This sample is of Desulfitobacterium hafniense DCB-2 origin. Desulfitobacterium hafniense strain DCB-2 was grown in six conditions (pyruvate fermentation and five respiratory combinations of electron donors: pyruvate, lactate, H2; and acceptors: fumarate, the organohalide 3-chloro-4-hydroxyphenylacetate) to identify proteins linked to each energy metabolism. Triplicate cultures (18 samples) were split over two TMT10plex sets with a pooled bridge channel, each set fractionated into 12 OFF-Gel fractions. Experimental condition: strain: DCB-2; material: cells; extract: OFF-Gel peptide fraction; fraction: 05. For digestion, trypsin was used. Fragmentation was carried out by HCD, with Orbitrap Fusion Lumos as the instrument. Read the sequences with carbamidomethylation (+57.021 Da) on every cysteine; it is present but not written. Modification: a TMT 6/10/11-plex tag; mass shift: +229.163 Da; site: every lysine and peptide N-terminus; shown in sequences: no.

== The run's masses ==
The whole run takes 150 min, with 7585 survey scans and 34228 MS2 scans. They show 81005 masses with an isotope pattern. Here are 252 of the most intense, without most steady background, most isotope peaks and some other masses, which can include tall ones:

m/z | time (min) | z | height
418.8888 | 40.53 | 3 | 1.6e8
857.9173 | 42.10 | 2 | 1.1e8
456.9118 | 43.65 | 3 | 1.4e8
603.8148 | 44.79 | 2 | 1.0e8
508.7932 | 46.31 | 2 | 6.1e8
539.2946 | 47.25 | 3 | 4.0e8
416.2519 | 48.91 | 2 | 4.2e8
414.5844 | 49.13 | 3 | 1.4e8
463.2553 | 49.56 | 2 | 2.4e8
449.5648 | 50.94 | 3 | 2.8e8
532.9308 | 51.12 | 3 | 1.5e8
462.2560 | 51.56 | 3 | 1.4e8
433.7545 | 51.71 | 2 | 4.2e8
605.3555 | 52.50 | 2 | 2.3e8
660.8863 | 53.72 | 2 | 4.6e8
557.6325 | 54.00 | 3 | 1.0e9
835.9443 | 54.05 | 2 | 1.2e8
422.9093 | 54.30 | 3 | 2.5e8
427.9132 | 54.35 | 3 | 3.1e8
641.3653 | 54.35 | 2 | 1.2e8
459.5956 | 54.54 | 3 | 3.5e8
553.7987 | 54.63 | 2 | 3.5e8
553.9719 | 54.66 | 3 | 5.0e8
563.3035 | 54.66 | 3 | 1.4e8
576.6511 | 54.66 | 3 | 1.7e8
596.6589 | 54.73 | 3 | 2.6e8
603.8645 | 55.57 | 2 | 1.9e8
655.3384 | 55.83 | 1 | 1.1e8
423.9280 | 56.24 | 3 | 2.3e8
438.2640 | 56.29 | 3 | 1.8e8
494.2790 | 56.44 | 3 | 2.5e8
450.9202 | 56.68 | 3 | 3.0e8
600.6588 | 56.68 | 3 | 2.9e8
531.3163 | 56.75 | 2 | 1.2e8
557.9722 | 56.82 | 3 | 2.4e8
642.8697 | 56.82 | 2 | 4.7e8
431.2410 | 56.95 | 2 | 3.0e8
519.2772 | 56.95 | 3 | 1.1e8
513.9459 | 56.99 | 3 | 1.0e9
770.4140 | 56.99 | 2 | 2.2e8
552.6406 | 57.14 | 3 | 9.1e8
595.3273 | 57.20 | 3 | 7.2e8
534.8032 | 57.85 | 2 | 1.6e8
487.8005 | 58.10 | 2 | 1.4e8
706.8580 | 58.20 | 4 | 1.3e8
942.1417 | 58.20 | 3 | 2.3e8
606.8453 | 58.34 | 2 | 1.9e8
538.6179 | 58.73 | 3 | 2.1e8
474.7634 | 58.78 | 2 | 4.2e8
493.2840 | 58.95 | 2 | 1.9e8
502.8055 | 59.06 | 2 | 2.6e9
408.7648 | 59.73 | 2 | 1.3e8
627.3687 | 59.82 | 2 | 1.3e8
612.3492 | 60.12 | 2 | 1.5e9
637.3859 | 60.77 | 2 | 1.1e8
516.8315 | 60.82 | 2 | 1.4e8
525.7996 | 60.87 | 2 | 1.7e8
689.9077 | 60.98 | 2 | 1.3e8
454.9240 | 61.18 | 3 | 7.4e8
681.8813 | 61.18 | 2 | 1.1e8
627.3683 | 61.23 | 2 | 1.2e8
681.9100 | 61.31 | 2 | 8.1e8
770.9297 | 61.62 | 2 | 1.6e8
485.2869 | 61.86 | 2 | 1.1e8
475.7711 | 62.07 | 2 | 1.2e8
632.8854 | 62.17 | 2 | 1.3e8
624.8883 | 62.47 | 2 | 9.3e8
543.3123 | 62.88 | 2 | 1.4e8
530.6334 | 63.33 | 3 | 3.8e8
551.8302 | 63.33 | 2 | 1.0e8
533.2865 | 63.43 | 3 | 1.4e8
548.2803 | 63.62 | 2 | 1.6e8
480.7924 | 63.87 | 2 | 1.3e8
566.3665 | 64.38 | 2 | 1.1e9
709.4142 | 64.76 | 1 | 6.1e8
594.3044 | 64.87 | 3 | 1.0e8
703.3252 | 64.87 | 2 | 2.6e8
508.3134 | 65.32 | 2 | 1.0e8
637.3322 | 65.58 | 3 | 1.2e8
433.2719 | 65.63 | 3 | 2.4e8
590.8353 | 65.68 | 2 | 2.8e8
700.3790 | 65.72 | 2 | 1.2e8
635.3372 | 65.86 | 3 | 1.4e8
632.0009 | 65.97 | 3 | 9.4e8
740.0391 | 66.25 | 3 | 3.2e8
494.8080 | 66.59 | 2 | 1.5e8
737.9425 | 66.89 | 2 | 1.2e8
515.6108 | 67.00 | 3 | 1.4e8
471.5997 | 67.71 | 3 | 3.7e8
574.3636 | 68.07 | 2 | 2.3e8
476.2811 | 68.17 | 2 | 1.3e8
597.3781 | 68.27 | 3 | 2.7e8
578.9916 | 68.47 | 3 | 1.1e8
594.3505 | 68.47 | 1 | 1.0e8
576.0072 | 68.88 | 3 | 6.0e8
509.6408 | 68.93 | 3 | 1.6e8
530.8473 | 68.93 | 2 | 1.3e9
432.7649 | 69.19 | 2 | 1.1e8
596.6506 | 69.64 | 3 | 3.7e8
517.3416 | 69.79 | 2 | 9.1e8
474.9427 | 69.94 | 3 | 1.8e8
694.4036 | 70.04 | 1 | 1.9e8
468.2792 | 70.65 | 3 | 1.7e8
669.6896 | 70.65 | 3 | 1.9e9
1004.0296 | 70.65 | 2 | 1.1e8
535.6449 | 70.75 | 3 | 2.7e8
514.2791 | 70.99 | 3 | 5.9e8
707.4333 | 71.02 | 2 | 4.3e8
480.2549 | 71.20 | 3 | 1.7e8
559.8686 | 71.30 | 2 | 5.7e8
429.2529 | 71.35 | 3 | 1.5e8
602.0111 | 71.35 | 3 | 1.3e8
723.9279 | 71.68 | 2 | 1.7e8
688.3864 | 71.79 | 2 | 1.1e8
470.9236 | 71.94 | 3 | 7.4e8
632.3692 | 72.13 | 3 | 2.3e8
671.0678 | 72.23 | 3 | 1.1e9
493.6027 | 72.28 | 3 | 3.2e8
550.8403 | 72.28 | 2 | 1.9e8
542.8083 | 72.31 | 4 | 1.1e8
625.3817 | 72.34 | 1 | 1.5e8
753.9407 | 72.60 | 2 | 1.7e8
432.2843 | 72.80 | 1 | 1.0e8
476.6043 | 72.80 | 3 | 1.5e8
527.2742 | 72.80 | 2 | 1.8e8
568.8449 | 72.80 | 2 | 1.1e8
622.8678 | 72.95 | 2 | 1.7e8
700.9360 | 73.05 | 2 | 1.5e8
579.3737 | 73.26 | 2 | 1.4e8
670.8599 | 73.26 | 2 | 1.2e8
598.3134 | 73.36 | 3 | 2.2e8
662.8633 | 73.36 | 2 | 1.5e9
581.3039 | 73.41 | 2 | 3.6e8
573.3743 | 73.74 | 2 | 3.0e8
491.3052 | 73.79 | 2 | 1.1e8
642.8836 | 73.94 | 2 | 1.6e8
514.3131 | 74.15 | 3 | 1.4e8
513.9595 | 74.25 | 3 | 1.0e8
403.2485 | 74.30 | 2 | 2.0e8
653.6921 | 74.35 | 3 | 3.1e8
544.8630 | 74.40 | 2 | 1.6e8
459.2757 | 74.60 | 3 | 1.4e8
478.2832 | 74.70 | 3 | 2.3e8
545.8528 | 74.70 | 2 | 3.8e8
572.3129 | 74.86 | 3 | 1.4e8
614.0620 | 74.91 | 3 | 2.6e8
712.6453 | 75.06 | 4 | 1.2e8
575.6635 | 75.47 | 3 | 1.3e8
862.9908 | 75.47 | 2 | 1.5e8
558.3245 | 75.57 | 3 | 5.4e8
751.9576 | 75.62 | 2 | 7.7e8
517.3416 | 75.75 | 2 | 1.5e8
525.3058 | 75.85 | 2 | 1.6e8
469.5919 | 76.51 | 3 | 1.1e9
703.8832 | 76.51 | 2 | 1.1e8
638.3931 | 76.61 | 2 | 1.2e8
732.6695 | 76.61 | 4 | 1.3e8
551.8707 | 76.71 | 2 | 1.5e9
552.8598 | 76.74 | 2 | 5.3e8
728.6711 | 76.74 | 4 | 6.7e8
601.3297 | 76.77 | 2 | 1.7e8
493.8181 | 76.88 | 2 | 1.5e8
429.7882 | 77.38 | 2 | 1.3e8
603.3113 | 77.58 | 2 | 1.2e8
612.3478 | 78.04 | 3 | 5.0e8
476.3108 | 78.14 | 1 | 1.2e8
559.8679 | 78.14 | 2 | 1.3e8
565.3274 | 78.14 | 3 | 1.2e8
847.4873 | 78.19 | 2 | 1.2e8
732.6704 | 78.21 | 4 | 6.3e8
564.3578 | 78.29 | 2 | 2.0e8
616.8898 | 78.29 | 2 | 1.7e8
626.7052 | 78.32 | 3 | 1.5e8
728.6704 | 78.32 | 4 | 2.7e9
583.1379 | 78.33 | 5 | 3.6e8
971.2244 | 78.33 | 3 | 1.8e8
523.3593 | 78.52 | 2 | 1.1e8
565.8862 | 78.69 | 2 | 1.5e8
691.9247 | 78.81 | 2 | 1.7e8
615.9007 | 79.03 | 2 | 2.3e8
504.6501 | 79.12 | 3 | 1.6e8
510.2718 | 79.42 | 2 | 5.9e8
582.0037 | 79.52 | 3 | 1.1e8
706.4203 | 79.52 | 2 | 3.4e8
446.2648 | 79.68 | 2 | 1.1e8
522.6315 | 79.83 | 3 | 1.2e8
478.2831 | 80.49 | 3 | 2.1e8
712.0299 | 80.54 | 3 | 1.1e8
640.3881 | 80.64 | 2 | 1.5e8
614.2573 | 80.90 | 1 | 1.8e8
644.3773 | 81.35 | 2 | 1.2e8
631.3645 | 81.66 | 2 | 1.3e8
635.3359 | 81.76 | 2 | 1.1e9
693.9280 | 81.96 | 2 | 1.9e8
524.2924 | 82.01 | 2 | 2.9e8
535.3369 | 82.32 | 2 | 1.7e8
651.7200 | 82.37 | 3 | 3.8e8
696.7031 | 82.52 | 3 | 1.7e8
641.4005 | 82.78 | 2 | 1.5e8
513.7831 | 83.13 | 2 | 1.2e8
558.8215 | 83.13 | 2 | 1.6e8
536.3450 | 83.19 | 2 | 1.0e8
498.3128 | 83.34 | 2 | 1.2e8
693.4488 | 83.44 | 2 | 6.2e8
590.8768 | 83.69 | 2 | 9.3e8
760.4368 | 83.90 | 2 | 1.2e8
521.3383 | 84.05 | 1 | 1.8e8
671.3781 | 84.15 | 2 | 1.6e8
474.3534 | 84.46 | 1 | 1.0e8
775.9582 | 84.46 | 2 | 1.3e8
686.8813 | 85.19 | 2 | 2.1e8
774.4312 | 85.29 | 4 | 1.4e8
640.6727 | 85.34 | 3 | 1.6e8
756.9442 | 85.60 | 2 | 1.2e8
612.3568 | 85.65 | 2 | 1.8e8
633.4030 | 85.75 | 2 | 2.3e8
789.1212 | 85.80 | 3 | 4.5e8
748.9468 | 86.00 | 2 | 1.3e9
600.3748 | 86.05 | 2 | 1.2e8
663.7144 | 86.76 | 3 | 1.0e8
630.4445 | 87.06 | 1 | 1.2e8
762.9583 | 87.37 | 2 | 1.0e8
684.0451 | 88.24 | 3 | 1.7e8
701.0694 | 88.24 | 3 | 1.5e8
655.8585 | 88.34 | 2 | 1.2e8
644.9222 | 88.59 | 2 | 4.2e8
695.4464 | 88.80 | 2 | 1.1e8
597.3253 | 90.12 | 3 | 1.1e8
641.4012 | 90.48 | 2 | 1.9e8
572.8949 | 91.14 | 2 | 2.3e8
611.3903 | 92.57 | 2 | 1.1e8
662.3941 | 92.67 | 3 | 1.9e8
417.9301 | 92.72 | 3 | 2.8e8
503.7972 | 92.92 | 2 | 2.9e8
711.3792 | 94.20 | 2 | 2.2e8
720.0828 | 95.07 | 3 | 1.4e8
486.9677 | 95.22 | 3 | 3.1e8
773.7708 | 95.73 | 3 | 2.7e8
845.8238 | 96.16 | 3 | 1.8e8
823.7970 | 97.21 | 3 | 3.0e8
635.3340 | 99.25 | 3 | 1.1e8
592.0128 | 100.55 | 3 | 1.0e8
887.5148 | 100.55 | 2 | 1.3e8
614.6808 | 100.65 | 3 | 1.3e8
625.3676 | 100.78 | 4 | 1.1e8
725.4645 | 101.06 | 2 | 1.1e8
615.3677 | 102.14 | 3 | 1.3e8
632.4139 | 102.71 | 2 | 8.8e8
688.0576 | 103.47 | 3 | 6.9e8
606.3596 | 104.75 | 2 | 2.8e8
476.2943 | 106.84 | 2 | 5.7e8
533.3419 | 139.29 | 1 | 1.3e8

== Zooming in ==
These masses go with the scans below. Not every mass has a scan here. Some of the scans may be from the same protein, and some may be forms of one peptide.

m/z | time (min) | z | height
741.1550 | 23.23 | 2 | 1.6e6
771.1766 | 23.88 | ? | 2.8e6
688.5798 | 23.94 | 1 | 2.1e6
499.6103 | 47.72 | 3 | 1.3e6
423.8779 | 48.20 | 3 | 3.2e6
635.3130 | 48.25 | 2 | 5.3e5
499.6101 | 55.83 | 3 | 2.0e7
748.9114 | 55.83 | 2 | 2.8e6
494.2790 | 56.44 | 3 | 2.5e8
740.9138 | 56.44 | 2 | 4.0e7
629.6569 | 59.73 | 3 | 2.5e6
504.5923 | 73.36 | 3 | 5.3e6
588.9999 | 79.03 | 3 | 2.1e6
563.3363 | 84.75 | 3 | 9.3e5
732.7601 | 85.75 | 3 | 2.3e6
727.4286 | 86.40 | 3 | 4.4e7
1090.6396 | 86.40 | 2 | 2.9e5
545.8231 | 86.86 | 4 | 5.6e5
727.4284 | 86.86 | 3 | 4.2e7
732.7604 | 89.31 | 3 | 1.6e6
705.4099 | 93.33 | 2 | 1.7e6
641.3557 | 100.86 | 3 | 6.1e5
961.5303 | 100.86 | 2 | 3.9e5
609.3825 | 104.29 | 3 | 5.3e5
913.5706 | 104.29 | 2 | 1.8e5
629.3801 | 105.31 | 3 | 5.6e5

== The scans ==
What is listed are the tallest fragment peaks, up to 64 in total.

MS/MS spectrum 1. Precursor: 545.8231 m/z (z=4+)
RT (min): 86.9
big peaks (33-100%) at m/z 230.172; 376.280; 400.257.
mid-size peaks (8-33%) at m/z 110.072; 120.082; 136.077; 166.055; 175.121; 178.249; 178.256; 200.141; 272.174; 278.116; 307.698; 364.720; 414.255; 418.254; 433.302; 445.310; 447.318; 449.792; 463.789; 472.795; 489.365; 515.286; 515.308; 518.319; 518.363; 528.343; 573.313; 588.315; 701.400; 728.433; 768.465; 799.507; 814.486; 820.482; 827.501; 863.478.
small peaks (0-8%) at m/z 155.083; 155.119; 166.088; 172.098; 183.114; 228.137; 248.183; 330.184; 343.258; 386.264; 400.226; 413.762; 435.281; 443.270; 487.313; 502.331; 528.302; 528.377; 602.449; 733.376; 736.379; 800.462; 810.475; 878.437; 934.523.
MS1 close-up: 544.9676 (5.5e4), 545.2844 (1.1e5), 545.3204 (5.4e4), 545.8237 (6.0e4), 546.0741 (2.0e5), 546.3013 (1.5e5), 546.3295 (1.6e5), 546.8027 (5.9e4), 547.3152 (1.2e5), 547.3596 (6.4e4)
Peptide candidates:
1. VGEPVAQAM(ox)HAEIILK, probability 90%
Protein: YlqD protein (Dhaf_0715, B8FVZ3)
Fragment matches: 110.072: H immonium, 230.172: intact tag, 376.280: y(1), 386.264: b(2), 487.313: a(3), 489.365: y(2), 515.308: b(3), 602.449: y(3), 733.376: b(12)²⁺

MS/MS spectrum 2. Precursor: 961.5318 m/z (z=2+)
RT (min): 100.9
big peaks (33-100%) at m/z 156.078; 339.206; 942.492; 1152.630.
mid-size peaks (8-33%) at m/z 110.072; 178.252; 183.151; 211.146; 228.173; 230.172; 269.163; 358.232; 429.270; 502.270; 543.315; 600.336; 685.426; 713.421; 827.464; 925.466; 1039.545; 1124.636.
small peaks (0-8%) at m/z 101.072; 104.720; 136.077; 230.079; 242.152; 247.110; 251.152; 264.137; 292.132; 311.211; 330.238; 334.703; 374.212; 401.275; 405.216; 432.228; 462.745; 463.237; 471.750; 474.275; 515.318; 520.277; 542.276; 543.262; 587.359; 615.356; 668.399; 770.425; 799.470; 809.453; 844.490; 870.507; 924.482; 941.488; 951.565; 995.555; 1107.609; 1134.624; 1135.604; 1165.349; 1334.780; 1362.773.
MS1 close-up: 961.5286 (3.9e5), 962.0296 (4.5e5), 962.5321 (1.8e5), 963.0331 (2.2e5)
Peptide candidates:
1. QANGLNDPIPLQYLH, probability 99%
Protein: Binding-protein-dependent transport systems inner membrane component (Dhaf_0454, B8G1Z8)
Fragment matches: 101.072: Q immonium, 110.072: H immonium, 136.077: Y immonium, 156.078: y(1), 183.151: int PI-CO, 211.146: int PI, 230.079: int ND, 230.172: intact tag, 242.152: int LQ, 251.152: y(2)-H2O, 264.137: int QY-CO, 269.163: y(2), 292.132: int QY, 330.238: a(1), 339.206: int PLQ, 358.232: b(1), 401.275: a(2), 405.216: int LQY, 429.270: b(2), 432.228: y(3), 502.270: int PLQY, 515.318: a(3), 542.276: y(4)-H2O, 543.262: y(4)-NH3, 543.315: b(3), 600.336: b(4), 615.356: int PLQYL, 685.426: a(5), 713.421: b(5), 770.425: y(6), 799.470: a(6), 809.453: b(6)-H2O, 827.464: b(6), 924.482: b(7)-H2O, 925.466: b(7)-NH3, 942.492: b(7), 1039.545: b(8), 1124.636: a(9), 1134.624: b(9)-H2O, 1135.604: b(9)-NH3, 1152.630: b(9), 1334.780: a(11), 1362.773: b(11)

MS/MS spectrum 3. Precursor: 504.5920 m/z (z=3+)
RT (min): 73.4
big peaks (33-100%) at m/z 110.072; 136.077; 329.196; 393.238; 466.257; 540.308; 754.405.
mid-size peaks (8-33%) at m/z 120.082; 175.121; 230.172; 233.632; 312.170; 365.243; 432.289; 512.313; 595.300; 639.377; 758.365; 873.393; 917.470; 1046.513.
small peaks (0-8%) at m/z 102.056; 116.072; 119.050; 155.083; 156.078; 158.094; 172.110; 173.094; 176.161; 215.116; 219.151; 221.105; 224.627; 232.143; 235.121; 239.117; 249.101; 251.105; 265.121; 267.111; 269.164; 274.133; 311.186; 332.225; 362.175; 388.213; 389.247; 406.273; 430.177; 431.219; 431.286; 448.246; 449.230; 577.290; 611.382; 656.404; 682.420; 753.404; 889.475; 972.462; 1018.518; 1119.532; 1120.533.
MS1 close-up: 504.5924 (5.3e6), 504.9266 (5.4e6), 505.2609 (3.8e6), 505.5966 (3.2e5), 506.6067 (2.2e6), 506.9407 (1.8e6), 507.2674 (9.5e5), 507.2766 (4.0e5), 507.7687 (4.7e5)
Peptide candidates:
1. YFVDYEHPGR, probability 99%
Protein: HAD-superfamily hydrolase, subfamily IA, variant 1 (Dhaf_1082, B8FZR8)
Fragment matches: 102.056: E immonium, 110.072: H immonium, 120.082: F immonium, 136.077: Y immonium, 155.083: int PG, 158.094: y(1)-NH3, 175.121: y(1), 215.116: y(2)-NH3, 230.172: intact tag, 232.143: y(2), 233.632: y(4)²⁺, 235.121: int HP, 239.117: int EH-CO, 249.101: int EH-H2O, 267.111: int EH, 311.186: y(3)-H2O, 312.170: y(3)-NH3, 329.196: y(3), 362.175: int FVD, 365.243: a(1), 393.238: b(1), 430.177: int YEH, 448.246: y(4)-H2O, 449.230: y(4)-NH3, 466.257: y(4), 512.313: a(2), 540.308: b(2), 577.290: y(5)-H2O, 595.300: y(5), 611.382: a(3), 639.377: b(3), 754.405: b(4), 758.365: y(6), 873.393: y(7), 889.475: a(5), 917.470: b(5), 972.462: y(8), 1018.518: a(6), 1046.513: b(6), 1119.532: y(9), 1120.533: y(9) 13C

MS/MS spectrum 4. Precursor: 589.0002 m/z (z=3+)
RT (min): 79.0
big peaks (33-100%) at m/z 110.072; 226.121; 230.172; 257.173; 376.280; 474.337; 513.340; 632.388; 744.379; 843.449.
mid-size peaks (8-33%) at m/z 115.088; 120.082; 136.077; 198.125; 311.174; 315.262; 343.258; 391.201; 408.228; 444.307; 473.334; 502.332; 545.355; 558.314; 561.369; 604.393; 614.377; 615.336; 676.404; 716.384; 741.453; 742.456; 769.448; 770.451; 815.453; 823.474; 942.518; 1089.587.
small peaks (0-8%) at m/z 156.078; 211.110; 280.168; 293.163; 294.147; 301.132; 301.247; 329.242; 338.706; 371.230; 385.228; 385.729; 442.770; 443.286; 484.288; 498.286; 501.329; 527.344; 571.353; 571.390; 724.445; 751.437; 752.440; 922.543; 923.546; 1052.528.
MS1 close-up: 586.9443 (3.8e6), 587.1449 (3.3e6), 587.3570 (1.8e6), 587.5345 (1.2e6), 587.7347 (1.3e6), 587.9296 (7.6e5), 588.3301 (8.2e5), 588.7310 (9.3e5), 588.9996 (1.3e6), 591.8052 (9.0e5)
Peptide candidates:
1. VNDGEVVFYHK, probability 99%
Protein: Uncharacterized protein (Dhaf_3696, B8FR25)
Fragment matches: 110.072: H immonium, 120.082: F immonium, 136.077: Y immonium, 230.172: intact tag, 257.173: y(2)²⁺, 301.132: int YH, 301.247: a(1), 329.242: b(1), 338.706: y(3)²⁺, 376.280: y(1), 443.286: b(2), 513.340: y(2), 558.314: b(3), 615.336: b(4), 676.404: y(3), 716.384: a(5), 744.379: b(5), 815.453: a(6), 823.474: y(4), 843.449: b(6), 922.543: y(5), 942.518: b(7), 1089.587: b(8)

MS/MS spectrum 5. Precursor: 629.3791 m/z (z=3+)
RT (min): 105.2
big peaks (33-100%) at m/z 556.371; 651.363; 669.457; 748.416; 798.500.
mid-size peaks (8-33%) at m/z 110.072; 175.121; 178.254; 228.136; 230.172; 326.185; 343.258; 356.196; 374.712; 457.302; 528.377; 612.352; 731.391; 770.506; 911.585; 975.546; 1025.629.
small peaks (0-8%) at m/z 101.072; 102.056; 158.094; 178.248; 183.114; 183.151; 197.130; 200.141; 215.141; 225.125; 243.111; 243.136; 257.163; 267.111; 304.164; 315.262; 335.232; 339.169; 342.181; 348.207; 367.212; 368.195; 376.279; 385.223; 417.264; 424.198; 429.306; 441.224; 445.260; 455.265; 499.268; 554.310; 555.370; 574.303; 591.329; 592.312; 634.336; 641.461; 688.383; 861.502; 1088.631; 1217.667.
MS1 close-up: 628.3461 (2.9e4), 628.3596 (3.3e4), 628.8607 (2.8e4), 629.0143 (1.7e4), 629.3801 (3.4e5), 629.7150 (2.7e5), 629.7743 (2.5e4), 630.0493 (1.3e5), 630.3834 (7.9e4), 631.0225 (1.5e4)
Peptide candidates:
1. LNVIEINLPPLHER, probability 99%
Protein: Sigma54 specific transcriptional regulator, Fis family (Dhaf_1014, B8FYI7)
Fragment matches: 102.056: E immonium, 110.072: H immonium, 158.094: y(1)-NH3, 175.121: y(1), 200.141: int IN-CO, 215.141: int IE-CO, 225.125: int IE-H2O, 228.136: int IN, 230.172: intact tag, 243.136: int IE, 267.111: int HE, 304.164: y(2), 315.262: a(1), 326.185: y(5)²⁺, 343.258: b(1), 348.207: int PLH, 374.712: y(6)²⁺, 424.198: y(3)-NH3, 429.306: a(2), 441.224: y(3), 445.260: int PPLH, 457.302: b(2), 528.377: a(3), 554.310: y(4), 556.371: b(3), 574.303: int PPLHE, 634.336: y(5)-NH3, 641.461: a(4), 651.363: y(5), 669.457: b(4), 731.391: y(6)-NH3, 748.416: y(6), 770.506: a(5), 798.500: b(5), 861.502: y(7), 911.585: b(6), 975.546: y(8), 1025.629: b(7), 1088.631: y(9), 1217.667: y(10)

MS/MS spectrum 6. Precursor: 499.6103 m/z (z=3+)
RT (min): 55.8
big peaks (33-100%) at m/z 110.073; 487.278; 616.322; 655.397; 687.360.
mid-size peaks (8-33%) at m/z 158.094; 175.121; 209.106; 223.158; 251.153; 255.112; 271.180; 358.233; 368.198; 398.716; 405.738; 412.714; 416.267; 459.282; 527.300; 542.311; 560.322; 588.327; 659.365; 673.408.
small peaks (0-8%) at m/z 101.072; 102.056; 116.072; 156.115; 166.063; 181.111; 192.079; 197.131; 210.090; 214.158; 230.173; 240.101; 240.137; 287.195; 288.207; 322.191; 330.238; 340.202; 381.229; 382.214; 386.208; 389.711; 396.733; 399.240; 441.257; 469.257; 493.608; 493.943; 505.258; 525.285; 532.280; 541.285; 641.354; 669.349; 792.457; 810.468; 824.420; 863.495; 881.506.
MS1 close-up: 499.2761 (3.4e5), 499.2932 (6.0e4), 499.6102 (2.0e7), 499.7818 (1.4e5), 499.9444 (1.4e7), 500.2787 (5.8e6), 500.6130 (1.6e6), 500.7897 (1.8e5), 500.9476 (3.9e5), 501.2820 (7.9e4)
Peptide candidates: no peptide assigned

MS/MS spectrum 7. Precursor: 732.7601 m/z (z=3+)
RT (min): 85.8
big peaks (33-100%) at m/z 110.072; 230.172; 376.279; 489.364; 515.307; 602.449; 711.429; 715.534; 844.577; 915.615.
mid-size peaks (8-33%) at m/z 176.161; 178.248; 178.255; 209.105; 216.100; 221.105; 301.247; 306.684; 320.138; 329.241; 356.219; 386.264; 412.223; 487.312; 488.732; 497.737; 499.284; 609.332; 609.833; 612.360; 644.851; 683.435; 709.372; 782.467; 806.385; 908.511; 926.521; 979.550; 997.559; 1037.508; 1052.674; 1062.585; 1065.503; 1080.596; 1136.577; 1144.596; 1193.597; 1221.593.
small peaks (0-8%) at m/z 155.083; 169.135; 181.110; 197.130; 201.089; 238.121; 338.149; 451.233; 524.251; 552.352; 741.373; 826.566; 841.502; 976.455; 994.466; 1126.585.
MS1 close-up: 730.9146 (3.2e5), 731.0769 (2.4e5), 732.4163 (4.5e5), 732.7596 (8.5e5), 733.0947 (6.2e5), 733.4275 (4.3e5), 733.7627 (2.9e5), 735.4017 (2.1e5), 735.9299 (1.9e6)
Against scan 1, the neutral mass is about 16.00 Da heavier. Shared peaks include scan 1's b(2), b(3), y(1), y(2) and y(3). Shifted by that mass, divided by the ion's charge: that scan's b(12)²⁺ to 741.373.
Peptide candidates:
1. VGEPVAQAM(diox)HAEIILK, probability 85%
2. none of these, probability 15%
Protein: YlqD protein (Dhaf_0715, B8FVZ3)
Fragment matches: 110.072: H immonium, 169.135: int PV-CO, 181.110: int HA-CO, 197.130: int PV, 201.089: int AE, 209.105: int HA, 230.172: intact tag, 301.247: a(1), 320.138: int HAE-H2O, 329.241: b(1), 338.149: int HAE, 356.219: int EII, 376.279: y(1), 386.264: b(2), 451.233: int HAEI, 487.312: a(3), 489.364: y(2), 515.307: b(3), 602.449: y(3), 612.360: b(4), 683.435: a(5), 711.429: b(5), 715.534: y(4), 741.373: b(12)²⁺, 782.467: b(6), 826.566: y(5)-H2O, 844.577: y(5), 915.615: y(6), 1052.674: y(7), 1126.585: b(9)-H2O, 1144.596: b(9)

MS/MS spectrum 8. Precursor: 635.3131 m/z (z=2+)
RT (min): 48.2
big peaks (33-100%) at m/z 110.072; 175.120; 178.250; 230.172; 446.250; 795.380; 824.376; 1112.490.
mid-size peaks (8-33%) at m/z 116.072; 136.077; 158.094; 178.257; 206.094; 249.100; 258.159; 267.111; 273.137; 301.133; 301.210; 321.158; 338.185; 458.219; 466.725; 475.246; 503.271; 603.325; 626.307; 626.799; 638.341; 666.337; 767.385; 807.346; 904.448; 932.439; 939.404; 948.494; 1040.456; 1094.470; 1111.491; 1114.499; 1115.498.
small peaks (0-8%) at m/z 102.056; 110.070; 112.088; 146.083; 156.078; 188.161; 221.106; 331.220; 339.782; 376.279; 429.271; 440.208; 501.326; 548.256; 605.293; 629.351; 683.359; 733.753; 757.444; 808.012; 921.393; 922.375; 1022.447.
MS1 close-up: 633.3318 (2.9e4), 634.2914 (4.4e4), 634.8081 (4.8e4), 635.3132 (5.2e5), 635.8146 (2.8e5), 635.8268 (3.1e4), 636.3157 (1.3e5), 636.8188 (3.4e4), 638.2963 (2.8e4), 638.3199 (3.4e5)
Peptide candidates:
1. TDGYEHYR, probability 99%
Protein: Sigma54 specific transcriptional regulator, Fis family (Dhaf_1014, B8FYI7)
Fragment matches: 102.056: E immonium, 110.072: H immonium, 112.088: R-NH3 immonium, 136.077: Y immonium, 158.094: y(1)-NH3, 175.120: y(1), 230.172: intact tag, 249.100: int EH-H2O, 267.111: int EH, 273.137: int HY-CO, 301.133: int HY, 321.158: y(2)-NH3, 331.220: b(1), 338.185: y(2), 446.250: b(2), 458.219: y(3)-NH3, 466.725: b(6)²⁺, 475.246: y(3), 503.271: b(3), 548.256: b(7)²⁺, 626.307: p-H2O²⁺, 626.799: p-NH3²⁺, 638.341: a(4), 666.337: b(4), 767.385: a(5), 795.380: b(5), 807.346: y(6)-NH3, 824.376: y(6), 904.448: a(6), 921.393: y(7)-H2O, 922.375: y(7)-NH3, 932.439: b(6), 939.404: y(7)

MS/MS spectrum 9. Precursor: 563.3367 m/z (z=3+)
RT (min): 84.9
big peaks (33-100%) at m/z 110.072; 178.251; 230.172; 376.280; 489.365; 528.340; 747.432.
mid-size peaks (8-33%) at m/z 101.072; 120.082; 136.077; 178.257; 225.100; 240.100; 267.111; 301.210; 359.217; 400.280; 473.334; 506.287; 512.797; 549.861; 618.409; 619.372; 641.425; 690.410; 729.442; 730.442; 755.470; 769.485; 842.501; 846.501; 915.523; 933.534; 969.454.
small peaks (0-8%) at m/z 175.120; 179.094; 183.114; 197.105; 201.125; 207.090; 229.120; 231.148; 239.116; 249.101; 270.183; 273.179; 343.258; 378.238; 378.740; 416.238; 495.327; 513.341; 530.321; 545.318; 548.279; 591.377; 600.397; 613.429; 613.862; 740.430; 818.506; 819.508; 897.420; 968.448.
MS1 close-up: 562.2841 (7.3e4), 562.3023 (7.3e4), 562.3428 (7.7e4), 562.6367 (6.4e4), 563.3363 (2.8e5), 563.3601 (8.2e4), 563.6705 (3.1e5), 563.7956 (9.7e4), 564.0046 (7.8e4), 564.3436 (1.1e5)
Peptide candidates:
1. EFIAGVSHELK, probability 99%
Protein: histidine kinase (Dhaf_1753, B8FPY5)
Fragment matches: 110.072: H immonium, 120.082: F immonium, 197.105: int SH-CO, 207.090: int SH-H2O, 225.100: int SH, 230.172: intact tag, 239.116: int HE-CO, 249.101: int HE-H2O, 267.111: int HE, 359.217: b(1), 376.280: y(1), 378.238: y(4)²⁺, 489.365: y(2), 506.287: b(2), 591.377: a(3), 600.397: y(3)-H2O, 618.409: y(3), 619.372: b(3), 690.410: b(4), 747.432: b(5), 755.470: y(4), 818.506: a(6), 819.508: a(6) 13C, 842.501: y(5), 846.501: b(6), 915.523: b(7)-H2O, 933.534: b(7)

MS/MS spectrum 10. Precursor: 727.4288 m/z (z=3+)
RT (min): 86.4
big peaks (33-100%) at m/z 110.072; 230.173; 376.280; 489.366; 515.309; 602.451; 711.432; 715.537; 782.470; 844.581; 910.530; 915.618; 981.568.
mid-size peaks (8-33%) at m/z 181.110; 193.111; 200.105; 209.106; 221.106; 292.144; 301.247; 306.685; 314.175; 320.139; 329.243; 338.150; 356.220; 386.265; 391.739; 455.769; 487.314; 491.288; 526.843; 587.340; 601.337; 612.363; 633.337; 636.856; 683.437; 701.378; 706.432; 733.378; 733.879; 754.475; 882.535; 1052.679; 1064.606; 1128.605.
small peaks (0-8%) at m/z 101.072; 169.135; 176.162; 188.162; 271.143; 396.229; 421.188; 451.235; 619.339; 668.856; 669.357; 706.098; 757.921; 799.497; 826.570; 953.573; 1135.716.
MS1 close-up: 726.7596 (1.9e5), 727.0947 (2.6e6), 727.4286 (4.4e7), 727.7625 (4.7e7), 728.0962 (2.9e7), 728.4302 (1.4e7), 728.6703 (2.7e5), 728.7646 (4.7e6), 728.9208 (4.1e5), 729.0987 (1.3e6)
The same neutral mass as scan 1, in a different charge state. Recurring here: that scan's b(2), b(3), b(12)²⁺, y(1), y(2) and y(3).
Peptide candidates:
1. VGEPVAQAM(ox)HAEIILK, probability 99%
Protein: YlqD protein (Dhaf_0715, B8FVZ3)
Fragment matches: 101.072: Q immonium, 110.072: H immonium, 181.110: int HA-CO, 200.105: int AQ, 209.106: int HA, 230.173: intact tag, 271.143: int AQA, 301.247: a(1), 314.175: int AEI, 320.139: int HAE-H2O, 329.243: b(1), 338.150: int HAE, 356.220: int EII, 376.280: y(1), 386.265: b(2), 396.229: int PVAQ, 451.235: int HAEI, 487.314: a(3), 489.366: y(2), 515.309: b(3), 526.843: y(7)²⁺, 602.451: y(3), 612.363: b(4), 633.337: b(10)²⁺, 668.856: b(11)²⁺, 669.357: b(11)²⁺ 13C, 683.437: a(5), 706.098: p-CH4SO³⁺, 706.432: p-CH4SO³⁺ 13C, 711.432: b(5), 715.537: y(4), 733.378: b(12)²⁺, 733.879: b(12)²⁺ 13C, 754.475: a(6), 782.470: b(6), 826.570: y(5)-H2O, 844.581: y(5), 882.535: a(7), 910.530: b(7), 915.618: y(6), 953.573: a(8), 981.568: b(8), 1052.679: y(7), 1064.606: b(9)-CH4SO, 1128.605: b(9), 1135.716: y(8)-CH4SO

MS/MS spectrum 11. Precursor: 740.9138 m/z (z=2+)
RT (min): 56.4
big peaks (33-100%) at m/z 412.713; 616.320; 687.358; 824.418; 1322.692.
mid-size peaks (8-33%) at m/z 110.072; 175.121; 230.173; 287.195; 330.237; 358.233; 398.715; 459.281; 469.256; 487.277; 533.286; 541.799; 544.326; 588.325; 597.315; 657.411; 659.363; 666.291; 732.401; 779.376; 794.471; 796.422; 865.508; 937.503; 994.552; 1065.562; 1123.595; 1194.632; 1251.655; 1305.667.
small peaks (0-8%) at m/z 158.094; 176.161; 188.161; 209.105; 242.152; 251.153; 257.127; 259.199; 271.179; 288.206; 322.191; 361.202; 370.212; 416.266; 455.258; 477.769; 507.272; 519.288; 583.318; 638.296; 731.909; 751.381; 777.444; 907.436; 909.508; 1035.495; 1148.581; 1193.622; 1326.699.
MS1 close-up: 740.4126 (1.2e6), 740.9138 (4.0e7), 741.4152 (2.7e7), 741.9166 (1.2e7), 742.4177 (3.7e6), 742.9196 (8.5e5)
Peptide candidates:
1. GAEEAHLQQIR, probability 99%
Protein: YlqD protein (Dhaf_0715, B8FVZ3)
Fragment matches: 110.072: H immonium, 158.094: y(1)-NH3, 175.121: y(1), 209.105: int AH, 230.173: intact tag, 242.152: int LQ, 251.153: int HL, 257.127: int QQ, 259.199: a(1), 271.179: y(2)-NH3, 287.195: b(1), 288.206: y(2), 322.191: int AHL, 330.237: a(2), 358.233: b(2), 370.212: int LQQ, 412.713: b(6)²⁺, 416.266: y(3), 459.281: a(3), 469.256: b(7)²⁺, 487.277: b(3), 507.272: int HLQQ, 533.286: b(8)²⁺, 544.326: y(4), 588.325: a(4), 597.315: b(9)²⁺, 616.320: b(4), 657.411: y(5), 659.363: a(5), 687.358: b(5), 731.909: p-H2O²⁺, 732.401: p-NH3²⁺, 777.444: y(6)-NH3, 794.471: y(6), 796.422: a(6), 824.418: b(6), 865.508: y(7), 909.508: a(7), 937.503: b(7), 994.552: y(8), 1065.562: b(8), 1123.595: y(9), 1193.622: b(9), 1194.632: y(10)

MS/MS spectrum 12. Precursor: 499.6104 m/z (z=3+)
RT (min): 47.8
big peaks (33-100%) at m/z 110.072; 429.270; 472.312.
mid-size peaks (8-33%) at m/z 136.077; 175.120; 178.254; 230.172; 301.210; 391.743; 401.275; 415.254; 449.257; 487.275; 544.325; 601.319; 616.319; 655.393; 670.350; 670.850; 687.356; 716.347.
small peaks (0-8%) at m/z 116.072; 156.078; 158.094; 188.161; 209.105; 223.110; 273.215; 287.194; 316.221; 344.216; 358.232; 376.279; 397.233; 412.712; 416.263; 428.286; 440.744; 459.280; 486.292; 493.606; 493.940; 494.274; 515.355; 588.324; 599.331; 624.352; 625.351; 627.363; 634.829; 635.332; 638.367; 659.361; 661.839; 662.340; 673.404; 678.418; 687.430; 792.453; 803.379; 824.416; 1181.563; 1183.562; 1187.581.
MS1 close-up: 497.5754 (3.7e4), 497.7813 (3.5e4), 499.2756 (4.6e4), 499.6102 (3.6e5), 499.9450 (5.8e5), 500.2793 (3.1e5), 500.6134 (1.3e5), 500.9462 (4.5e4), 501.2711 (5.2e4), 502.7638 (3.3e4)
Peptide candidates: none found

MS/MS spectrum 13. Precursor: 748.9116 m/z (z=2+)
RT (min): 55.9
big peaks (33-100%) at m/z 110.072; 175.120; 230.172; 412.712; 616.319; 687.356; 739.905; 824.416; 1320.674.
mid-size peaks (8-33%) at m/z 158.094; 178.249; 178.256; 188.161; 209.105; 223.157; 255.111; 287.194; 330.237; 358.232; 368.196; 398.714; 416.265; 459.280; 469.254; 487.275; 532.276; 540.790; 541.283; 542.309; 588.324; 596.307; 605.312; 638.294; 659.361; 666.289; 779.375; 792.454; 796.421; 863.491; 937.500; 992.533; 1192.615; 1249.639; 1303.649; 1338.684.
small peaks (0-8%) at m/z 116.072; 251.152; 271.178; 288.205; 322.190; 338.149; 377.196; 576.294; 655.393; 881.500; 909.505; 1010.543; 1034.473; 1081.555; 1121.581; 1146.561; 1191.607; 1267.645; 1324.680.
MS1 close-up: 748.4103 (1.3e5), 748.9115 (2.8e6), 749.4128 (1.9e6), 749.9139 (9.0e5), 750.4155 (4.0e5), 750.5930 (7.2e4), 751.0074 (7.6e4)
Peptide candidates: none found

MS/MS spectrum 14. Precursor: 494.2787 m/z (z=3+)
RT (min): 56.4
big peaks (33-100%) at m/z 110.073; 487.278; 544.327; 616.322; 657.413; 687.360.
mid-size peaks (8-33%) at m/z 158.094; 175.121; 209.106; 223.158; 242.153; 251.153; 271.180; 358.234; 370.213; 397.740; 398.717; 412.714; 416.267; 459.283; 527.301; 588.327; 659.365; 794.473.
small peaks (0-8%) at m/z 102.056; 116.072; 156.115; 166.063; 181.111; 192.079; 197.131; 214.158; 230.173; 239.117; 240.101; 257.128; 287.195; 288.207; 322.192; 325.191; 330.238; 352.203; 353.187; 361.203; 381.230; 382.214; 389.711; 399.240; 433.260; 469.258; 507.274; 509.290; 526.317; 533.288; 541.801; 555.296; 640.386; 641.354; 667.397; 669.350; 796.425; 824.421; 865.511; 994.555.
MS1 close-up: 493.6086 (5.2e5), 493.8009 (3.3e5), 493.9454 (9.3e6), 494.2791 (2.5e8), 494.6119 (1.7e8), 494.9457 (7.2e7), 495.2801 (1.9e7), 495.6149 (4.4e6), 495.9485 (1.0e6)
Same neutral mass as scan 11, in a different charge state and at about the same time. Shared peaks include that scan's y(1), y(2), y(3), y(4), y(5), y(6), y(7) and y(8).
Peptide candidates:
1. GAEEAHLQQIR, probability 99%
Protein: YlqD protein (Dhaf_0715, B8FVZ3)
Fragment matches: 102.056: E immonium, 110.073: H immonium, 158.094: y(1)-NH3, 175.121: y(1), 181.111: int AH-CO, 209.106: int AH, 214.158: int LQ-CO, 223.158: int HL-CO, 230.173: intact tag, 242.153: int LQ, 251.153: int HL, 257.128: int QQ, 271.180: y(2)-NH3, 287.195: b(1), 288.207: y(2), 322.192: int AHL, 330.238: a(2), 358.234: b(2), 370.213: int LQQ, 397.740: y(6)²⁺, 399.240: y(3)-NH3, 412.714: b(6)²⁺, 416.267: y(3), 433.260: y(7)²⁺, 459.283: a(3), 469.258: b(7)²⁺, 487.278: b(3), 507.274: int HLQQ, 526.317: y(4)-H2O, 527.301: y(4)-NH3, 533.288: b(8)²⁺, 544.327: y(4), 588.327: a(4), 616.322: b(4), 640.386: y(5)-NH3, 657.413: y(5), 659.365: a(5), 669.350: b(5)-H2O, 687.360: b(5), 794.473: y(6), 796.425: a(6), 824.421: b(6), 865.511: y(7), 994.555: y(8)

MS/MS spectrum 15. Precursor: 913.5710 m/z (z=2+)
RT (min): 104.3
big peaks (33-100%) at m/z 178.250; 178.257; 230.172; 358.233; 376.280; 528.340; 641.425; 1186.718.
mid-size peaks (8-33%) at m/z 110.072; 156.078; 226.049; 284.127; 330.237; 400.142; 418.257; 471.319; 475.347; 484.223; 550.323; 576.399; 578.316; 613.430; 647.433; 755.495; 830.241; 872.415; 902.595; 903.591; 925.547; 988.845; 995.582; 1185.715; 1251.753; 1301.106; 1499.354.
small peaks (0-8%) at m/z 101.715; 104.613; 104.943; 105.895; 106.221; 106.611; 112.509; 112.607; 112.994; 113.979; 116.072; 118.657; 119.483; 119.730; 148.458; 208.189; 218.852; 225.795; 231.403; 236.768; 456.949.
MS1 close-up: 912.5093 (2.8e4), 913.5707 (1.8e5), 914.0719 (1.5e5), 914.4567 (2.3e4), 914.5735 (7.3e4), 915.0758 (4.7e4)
Peptide candidates:
1. QLGLPADALAATVK, probability 99%
Protein: Fumarate reductase/succinate dehydrogenase flavoprotein domain protein (Dhaf_1103, B8FZT9)
Fragment matches: 230.172: intact tag, 284.127: int PAD, 330.237: a(1), 358.233: b(1), 376.280: y(1), 471.319: b(2), 475.347: y(2), 528.340: b(3), 576.399: y(3), 613.430: a(4), 641.425: b(4), 647.433: y(4), 902.595: y(7), 995.582: b(8), 1185.715: y(10)

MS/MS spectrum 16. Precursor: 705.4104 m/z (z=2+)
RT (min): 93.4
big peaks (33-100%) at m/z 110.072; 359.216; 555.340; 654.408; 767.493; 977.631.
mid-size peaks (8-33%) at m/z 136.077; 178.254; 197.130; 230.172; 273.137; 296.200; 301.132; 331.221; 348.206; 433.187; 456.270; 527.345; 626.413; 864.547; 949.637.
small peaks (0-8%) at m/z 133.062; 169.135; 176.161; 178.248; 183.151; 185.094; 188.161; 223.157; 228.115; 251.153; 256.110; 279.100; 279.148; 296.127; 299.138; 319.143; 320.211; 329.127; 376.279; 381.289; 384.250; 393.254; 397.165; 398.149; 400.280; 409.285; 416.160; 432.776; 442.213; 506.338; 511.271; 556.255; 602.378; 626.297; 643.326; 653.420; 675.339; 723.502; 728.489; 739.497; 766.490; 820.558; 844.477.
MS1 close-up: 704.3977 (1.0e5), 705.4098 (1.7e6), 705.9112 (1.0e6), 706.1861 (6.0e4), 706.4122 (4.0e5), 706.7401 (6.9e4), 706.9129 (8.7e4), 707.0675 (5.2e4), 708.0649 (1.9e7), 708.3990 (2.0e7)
Peptide candidates:
1. EPVVLPIHYN, probability 99%
Protein: CRISPR-associated endoribonuclease (Dhaf_3942, B8FSG8)
Fragment matches: 110.072: H immonium, 133.062: y(1), 136.077: Y immonium, 169.135: int PV-CO, 197.130: int PV, 223.157: int IH-CO, 230.172: intact tag, 251.153: int IH, 273.137: int HY-CO, 279.100: y(2)-NH3, 296.127: y(2), 296.200: int PVV, 301.132: int HY, 331.221: a(1), 348.206: int PIH, 359.216: b(1), 409.285: int PVVL, 416.160: y(3)-NH3, 433.187: y(3), 456.270: b(2), 506.338: int PVVLP, 511.271: int PIHY, 527.345: a(3), 555.340: b(3), 626.297: y(5)-NH3, 626.413: a(4), 643.326: y(5), 654.408: b(4), 739.497: a(5), 767.493: b(5), 864.547: b(6), 949.637: a(7), 977.631: b(7)

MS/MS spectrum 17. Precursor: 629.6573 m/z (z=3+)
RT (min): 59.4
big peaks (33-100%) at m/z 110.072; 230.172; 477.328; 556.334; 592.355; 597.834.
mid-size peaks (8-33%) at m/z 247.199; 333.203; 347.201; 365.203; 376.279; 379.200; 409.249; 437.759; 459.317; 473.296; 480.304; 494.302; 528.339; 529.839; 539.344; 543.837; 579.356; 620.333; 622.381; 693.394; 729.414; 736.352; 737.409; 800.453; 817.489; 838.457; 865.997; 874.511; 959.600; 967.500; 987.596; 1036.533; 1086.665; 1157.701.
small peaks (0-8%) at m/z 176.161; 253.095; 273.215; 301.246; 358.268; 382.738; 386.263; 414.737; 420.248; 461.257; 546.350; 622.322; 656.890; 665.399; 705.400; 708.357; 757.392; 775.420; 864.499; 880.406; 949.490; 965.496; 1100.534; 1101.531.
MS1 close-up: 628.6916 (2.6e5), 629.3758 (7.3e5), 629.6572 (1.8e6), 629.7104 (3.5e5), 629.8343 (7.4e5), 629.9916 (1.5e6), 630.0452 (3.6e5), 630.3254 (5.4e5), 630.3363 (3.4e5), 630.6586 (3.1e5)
Peptide candidates:
1. GVSM(ox)HVETDM(ox)YK, probability 99%
Protein: Fumarate reductase/succinate dehydrogenase flavoprotein domain protein (Dhaf_1103, B8FZT9)
Fragment matches: 110.072: H immonium, 230.172: intact tag, 358.268: a(2), 376.279: y(1), 379.200: b(5)²⁺, 386.263: b(2), 473.296: b(3), 539.344: y(2), 556.334: b(4)-CH4SO, 620.333: b(4), 622.381: y(3)-CH4SO, 693.394: b(5)-CH4SO, 737.409: y(4)-CH4SO, 757.392: b(5), 838.457: b(6)-H2O, 967.500: b(7)-H2O

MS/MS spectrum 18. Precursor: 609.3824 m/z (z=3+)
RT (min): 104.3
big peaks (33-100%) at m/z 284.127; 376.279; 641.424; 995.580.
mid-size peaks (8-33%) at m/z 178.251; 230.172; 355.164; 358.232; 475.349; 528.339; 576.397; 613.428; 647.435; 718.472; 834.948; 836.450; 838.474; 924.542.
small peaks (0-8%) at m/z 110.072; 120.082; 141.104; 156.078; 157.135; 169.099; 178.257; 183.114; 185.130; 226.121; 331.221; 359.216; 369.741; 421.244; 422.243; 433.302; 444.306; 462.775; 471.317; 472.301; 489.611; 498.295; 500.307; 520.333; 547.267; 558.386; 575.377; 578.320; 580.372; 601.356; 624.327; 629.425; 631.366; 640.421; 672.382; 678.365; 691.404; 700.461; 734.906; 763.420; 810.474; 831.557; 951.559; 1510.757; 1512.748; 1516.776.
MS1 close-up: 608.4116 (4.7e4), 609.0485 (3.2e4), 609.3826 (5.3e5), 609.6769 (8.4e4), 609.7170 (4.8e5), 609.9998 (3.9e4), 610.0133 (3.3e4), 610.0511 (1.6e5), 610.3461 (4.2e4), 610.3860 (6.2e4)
Same neutral mass as scan 15, at another charge and at about the same time. Recurring here: scan 15's b(2), b(3), b(4), b(8), y(1), y(2), y(3) and y(4).
Peptide candidates:
1. QLGLPADALAATVK, probability 99%
Protein: Fumarate reductase/succinate dehydrogenase flavoprotein domain protein (Dhaf_1103, B8FZT9)
Fragment matches: 141.104: int PA-CO, 157.135: int AL-CO, 169.099: int PA, 185.130: int AL, 230.172: intact tag, 284.127: int PAD, 355.164: int PADA, 358.232: b(1), 376.279: y(1), 471.317: b(2), 475.349: y(2), 500.307: y(8)-H2O²⁺, 528.339: b(3), 558.386: y(3)-H2O, 576.397: y(3), 613.428: a(4), 629.425: y(4)-H2O, 641.424: b(4), 647.435: y(4), 700.461: y(5)-H2O, 718.472: y(5), 831.557: y(6), 924.542: b(7), 995.580: b(8)
Likely also present: QGYIFLLDQSGK [z=3] - 433.302: y(2), 520.333: y(3), 578.320: b(3), 691.404: b(4), 763.420: y(5), 838.474: b(5), 951.559: b(6)

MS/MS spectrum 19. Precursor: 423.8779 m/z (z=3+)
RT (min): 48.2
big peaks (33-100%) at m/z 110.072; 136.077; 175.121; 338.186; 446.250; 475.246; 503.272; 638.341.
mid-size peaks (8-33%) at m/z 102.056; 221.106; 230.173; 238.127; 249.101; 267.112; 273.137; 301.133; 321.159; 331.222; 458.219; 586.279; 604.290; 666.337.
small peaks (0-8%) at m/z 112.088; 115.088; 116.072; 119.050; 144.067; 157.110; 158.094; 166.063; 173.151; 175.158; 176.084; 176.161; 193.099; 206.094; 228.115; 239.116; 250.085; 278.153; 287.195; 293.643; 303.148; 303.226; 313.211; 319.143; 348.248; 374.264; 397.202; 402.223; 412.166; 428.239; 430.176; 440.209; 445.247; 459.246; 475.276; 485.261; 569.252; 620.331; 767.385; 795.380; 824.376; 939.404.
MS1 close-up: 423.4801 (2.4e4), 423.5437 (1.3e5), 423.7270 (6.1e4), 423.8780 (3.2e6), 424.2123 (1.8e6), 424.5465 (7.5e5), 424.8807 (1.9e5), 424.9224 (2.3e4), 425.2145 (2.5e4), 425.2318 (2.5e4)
Same neutral mass as scan 8, in a different charge state and at about the same time. Recurring here: scan 8's b(3), b(4), b(5), y(1), y(2), y(3), y(6) and y(7).
Peptide candidates:
1. TDGYEHYR, probability 99%
Protein: Sigma54 specific transcriptional regulator, Fis family (Dhaf_1014, B8FYI7)
Fragment matches: 102.056: E immonium, 110.072: H immonium, 112.088: R-NH3 immonium, 136.077: Y immonium, 157.110: y(1)-H2O, 158.094: y(1)-NH3, 175.121: y(1), 230.173: intact tag, 238.127: y(3)²⁺, 239.116: int EH-CO, 249.101: int EH-H2O, 267.112: int EH, 273.137: int HY-CO, 293.643: y(4)-H2O²⁺, 301.133: int HY, 303.226: a(1), 321.159: y(2)-NH3, 331.222: b(1), 338.186: y(2), 412.166: int YEH-H2O, 428.239: b(2)-H2O, 430.176: int YEH, 446.250: b(2), 458.219: y(3)-NH3, 475.246: y(3), 475.276: a(3), 485.261: b(3)-H2O, 503.272: b(3), 586.279: y(4)-H2O, 604.290: y(4), 638.341: a(4), 666.337: b(4), 767.385: a(5), 795.380: b(5), 824.376: y(6), 939.404: y(7)

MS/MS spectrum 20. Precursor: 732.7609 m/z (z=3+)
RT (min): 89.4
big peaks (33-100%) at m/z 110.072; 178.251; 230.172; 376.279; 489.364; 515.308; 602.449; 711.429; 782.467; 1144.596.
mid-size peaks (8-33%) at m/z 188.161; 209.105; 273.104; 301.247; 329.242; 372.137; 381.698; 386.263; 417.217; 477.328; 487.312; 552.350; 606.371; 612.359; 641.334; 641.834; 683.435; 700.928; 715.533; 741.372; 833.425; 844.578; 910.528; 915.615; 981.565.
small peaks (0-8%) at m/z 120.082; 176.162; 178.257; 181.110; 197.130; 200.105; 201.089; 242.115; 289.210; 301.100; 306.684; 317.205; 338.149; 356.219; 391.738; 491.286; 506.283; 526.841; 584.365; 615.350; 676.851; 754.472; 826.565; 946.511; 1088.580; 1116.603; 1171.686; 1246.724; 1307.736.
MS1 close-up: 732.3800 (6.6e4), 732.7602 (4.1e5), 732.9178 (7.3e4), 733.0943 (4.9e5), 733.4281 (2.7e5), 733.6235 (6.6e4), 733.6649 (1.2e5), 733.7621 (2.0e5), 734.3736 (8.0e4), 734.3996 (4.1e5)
Same precursor as scan 7, but 4 min later. Recurring here: scan 7's b(9), b(12)²⁺, y(1), y(2), y(3), y(4), y(5) and y(6).
Peptide candidates:
1. VGEPVAQAM(diox)HAEIILK, probability 90%
Protein: YlqD protein (Dhaf_0715, B8FVZ3)
Fragment matches: 110.072: H immonium, 181.110: int HA-CO, 197.130: int PV, 200.105: int AQ, 201.089: int AE, 209.105: int HA, 230.172: intact tag, 273.104: int M(diox)H-CO, 301.100: int M(diox)H, 301.247: a(1), 329.242: b(1), 338.149: int HAE, 356.219: int EII, 372.137: int AM(diox)H, 376.279: y(1), 386.263: b(2), 487.312: a(3), 489.364: y(2), 515.308: b(3), 526.841: y(7)²⁺, 584.365: a(4), 602.449: y(3), 612.359: b(4), 641.334: b(10)²⁺, 676.851: b(11)²⁺, 683.435: a(5), 711.429: b(5), 715.533: y(4), 741.372: b(12)²⁺, 754.472: a(6), 782.467: b(6), 826.565: y(5)-H2O, 844.578: y(5), 910.528: b(7), 915.615: y(6), 981.565: b(8), 1116.603: a(9), 1144.596: b(9)

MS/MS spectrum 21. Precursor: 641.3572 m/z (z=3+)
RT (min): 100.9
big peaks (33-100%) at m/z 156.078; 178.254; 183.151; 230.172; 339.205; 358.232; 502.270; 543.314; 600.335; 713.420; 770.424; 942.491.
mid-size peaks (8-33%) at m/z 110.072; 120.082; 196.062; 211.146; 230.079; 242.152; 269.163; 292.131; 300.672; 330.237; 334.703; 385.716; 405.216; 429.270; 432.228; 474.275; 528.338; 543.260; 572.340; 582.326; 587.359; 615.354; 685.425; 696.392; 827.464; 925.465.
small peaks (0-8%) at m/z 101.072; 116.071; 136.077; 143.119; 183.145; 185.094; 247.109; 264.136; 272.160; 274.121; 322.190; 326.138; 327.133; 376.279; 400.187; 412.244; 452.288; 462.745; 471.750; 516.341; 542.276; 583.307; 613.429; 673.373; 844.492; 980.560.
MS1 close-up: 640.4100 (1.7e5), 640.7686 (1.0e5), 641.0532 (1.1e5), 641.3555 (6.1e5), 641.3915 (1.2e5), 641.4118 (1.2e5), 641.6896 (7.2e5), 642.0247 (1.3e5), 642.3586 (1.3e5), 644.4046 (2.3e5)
Same neutral mass as scan 2, at another charge and at about the same time. The peaks in common include that scan's b(4), b(5), b(6), b(7), y(1), y(2), y(3) and y(6).
Peptide candidates:
1. QANGLNDPIPLQYLH, probability 99%
Protein: Binding-protein-dependent transport systems inner membrane component (Dhaf_0454, B8G1Z8)
Fragment matches: 101.072: Q immonium, 110.072: H immonium, 136.077: Y immonium, 156.078: y(1), 183.151: int PI-CO, 211.146: int PI, 230.079: int ND, 230.172: intact tag, 242.152: int LQ, 264.136: int QY-CO, 269.163: y(2), 292.131: int QY, 327.133: int NDP, 330.237: a(1), 339.205: int PLQ, 358.232: b(1), 385.716: y(6)²⁺, 400.187: int GLND, 405.216: int LQY, 412.244: b(2)-NH3, 429.270: b(2), 432.228: y(3), 452.288: int IPLQ, 502.270: int PLQY, 542.276: y(4)-H2O, 543.260: y(4)-NH3, 543.314: b(3), 572.340: a(4), 582.326: b(4)-H2O, 583.307: b(4)-NH3, 600.335: b(4), 615.354: int PLQYL, 673.373: y(5), 685.425: a(5), 696.392: b(5)-NH3, 713.420: b(5), 770.424: y(6), 827.464: b(6), 925.465: b(7)-NH3, 942.491: b(7), 980.560: y(8)

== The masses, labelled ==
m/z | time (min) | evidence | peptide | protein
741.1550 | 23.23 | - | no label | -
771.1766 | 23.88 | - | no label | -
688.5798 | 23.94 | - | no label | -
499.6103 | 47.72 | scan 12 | no label | -
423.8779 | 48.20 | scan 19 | TDGYEHYR | Sigma54 specific transcriptional regulator, Fis family (B8FYI7)
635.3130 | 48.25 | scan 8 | TDGYEHYR | Sigma54 specific transcriptional regulator, Fis family (B8FYI7)
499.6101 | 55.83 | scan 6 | no label | -
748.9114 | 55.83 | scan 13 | no label | -
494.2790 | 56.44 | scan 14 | GAEEAHLQQIR | YlqD protein (B8FVZ3)
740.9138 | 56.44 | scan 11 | GAEEAHLQQIR | YlqD protein (B8FVZ3)
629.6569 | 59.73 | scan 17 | GVSM(ox)HVETDM(ox)YK | Fumarate reductase/succinate dehydrogenase flavoprotein domain protein (B8FZT9)
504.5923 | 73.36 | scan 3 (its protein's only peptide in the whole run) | YFVDYEHPGR | HAD-superfamily hydrolase, subfamily IA, variant 1 (B8FZR8) (rests on one peptide)
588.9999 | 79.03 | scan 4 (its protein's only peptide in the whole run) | VNDGEVVFYHK | Uncharacterized protein (B8FR25) (rests on one peptide)
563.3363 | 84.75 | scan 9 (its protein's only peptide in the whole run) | EFIAGVSHELK | histidine kinase (B8FPY5) (rests on one peptide)
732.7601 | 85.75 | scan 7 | VGEPVAQAM(diox)HAEIILK | YlqD protein (B8FVZ3)
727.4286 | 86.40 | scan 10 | VGEPVAQAM(ox)HAEIILK | YlqD protein (B8FVZ3)
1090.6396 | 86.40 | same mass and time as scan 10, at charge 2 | VGEPVAQAM(ox)HAEIILK | YlqD protein (B8FVZ3)
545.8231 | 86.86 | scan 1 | VGEPVAQAM(ox)HAEIILK | YlqD protein (B8FVZ3)
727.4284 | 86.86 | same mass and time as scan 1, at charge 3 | VGEPVAQAM(ox)HAEIILK | YlqD protein (B8FVZ3)
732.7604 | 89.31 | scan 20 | VGEPVAQAM(diox)HAEIILK | YlqD protein (B8FVZ3)
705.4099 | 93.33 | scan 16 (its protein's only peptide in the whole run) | EPVVLPIHYN | CRISPR-associated endoribonuclease (B8FSG8) (rests on one peptide)
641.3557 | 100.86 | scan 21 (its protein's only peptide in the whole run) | QANGLNDPIPLQYLH | Binding-protein-dependent transport systems inner membrane component (B8G1Z8) (rests on one peptide)
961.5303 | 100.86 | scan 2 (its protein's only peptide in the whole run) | QANGLNDPIPLQYLH | Binding-protein-dependent transport systems inner membrane component (B8G1Z8) (rests on one peptide)
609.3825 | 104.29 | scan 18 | QLGLPADALAATVK | Fumarate reductase/succinate dehydrogenase flavoprotein domain protein (B8FZT9)
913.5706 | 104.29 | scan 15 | QLGLPADALAATVK | Fumarate reductase/succinate dehydrogenase flavoprotein domain protein (B8FZT9)
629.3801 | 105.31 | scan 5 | LNVIEINLPPLHER | Sigma54 specific transcriptional regulator, Fis family (B8FYI7)

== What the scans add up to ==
- Scans 1, 7, 10, 11, 14 and 20: 2 peptides of YlqD protein (Dhaf_0715, B8FVZ3). These scans cover residues 57-67 and 113-128 of its 136 residues.
- Scans 5, 8 and 19: 2 peptides of Sigma54 specific transcriptional regulator, Fis family (Dhaf_1014, B8FYI7). These scans cover residues 135-142 and 493-506 of its 645 residues.
- Scans 15, 17 and 18: 2 peptides of Fumarate reductase/succinate dehydrogenase flavoprotein domain protein (Dhaf_1103, B8FZT9). These scans cover residues 184-195 and 475-488 of its 598 residues.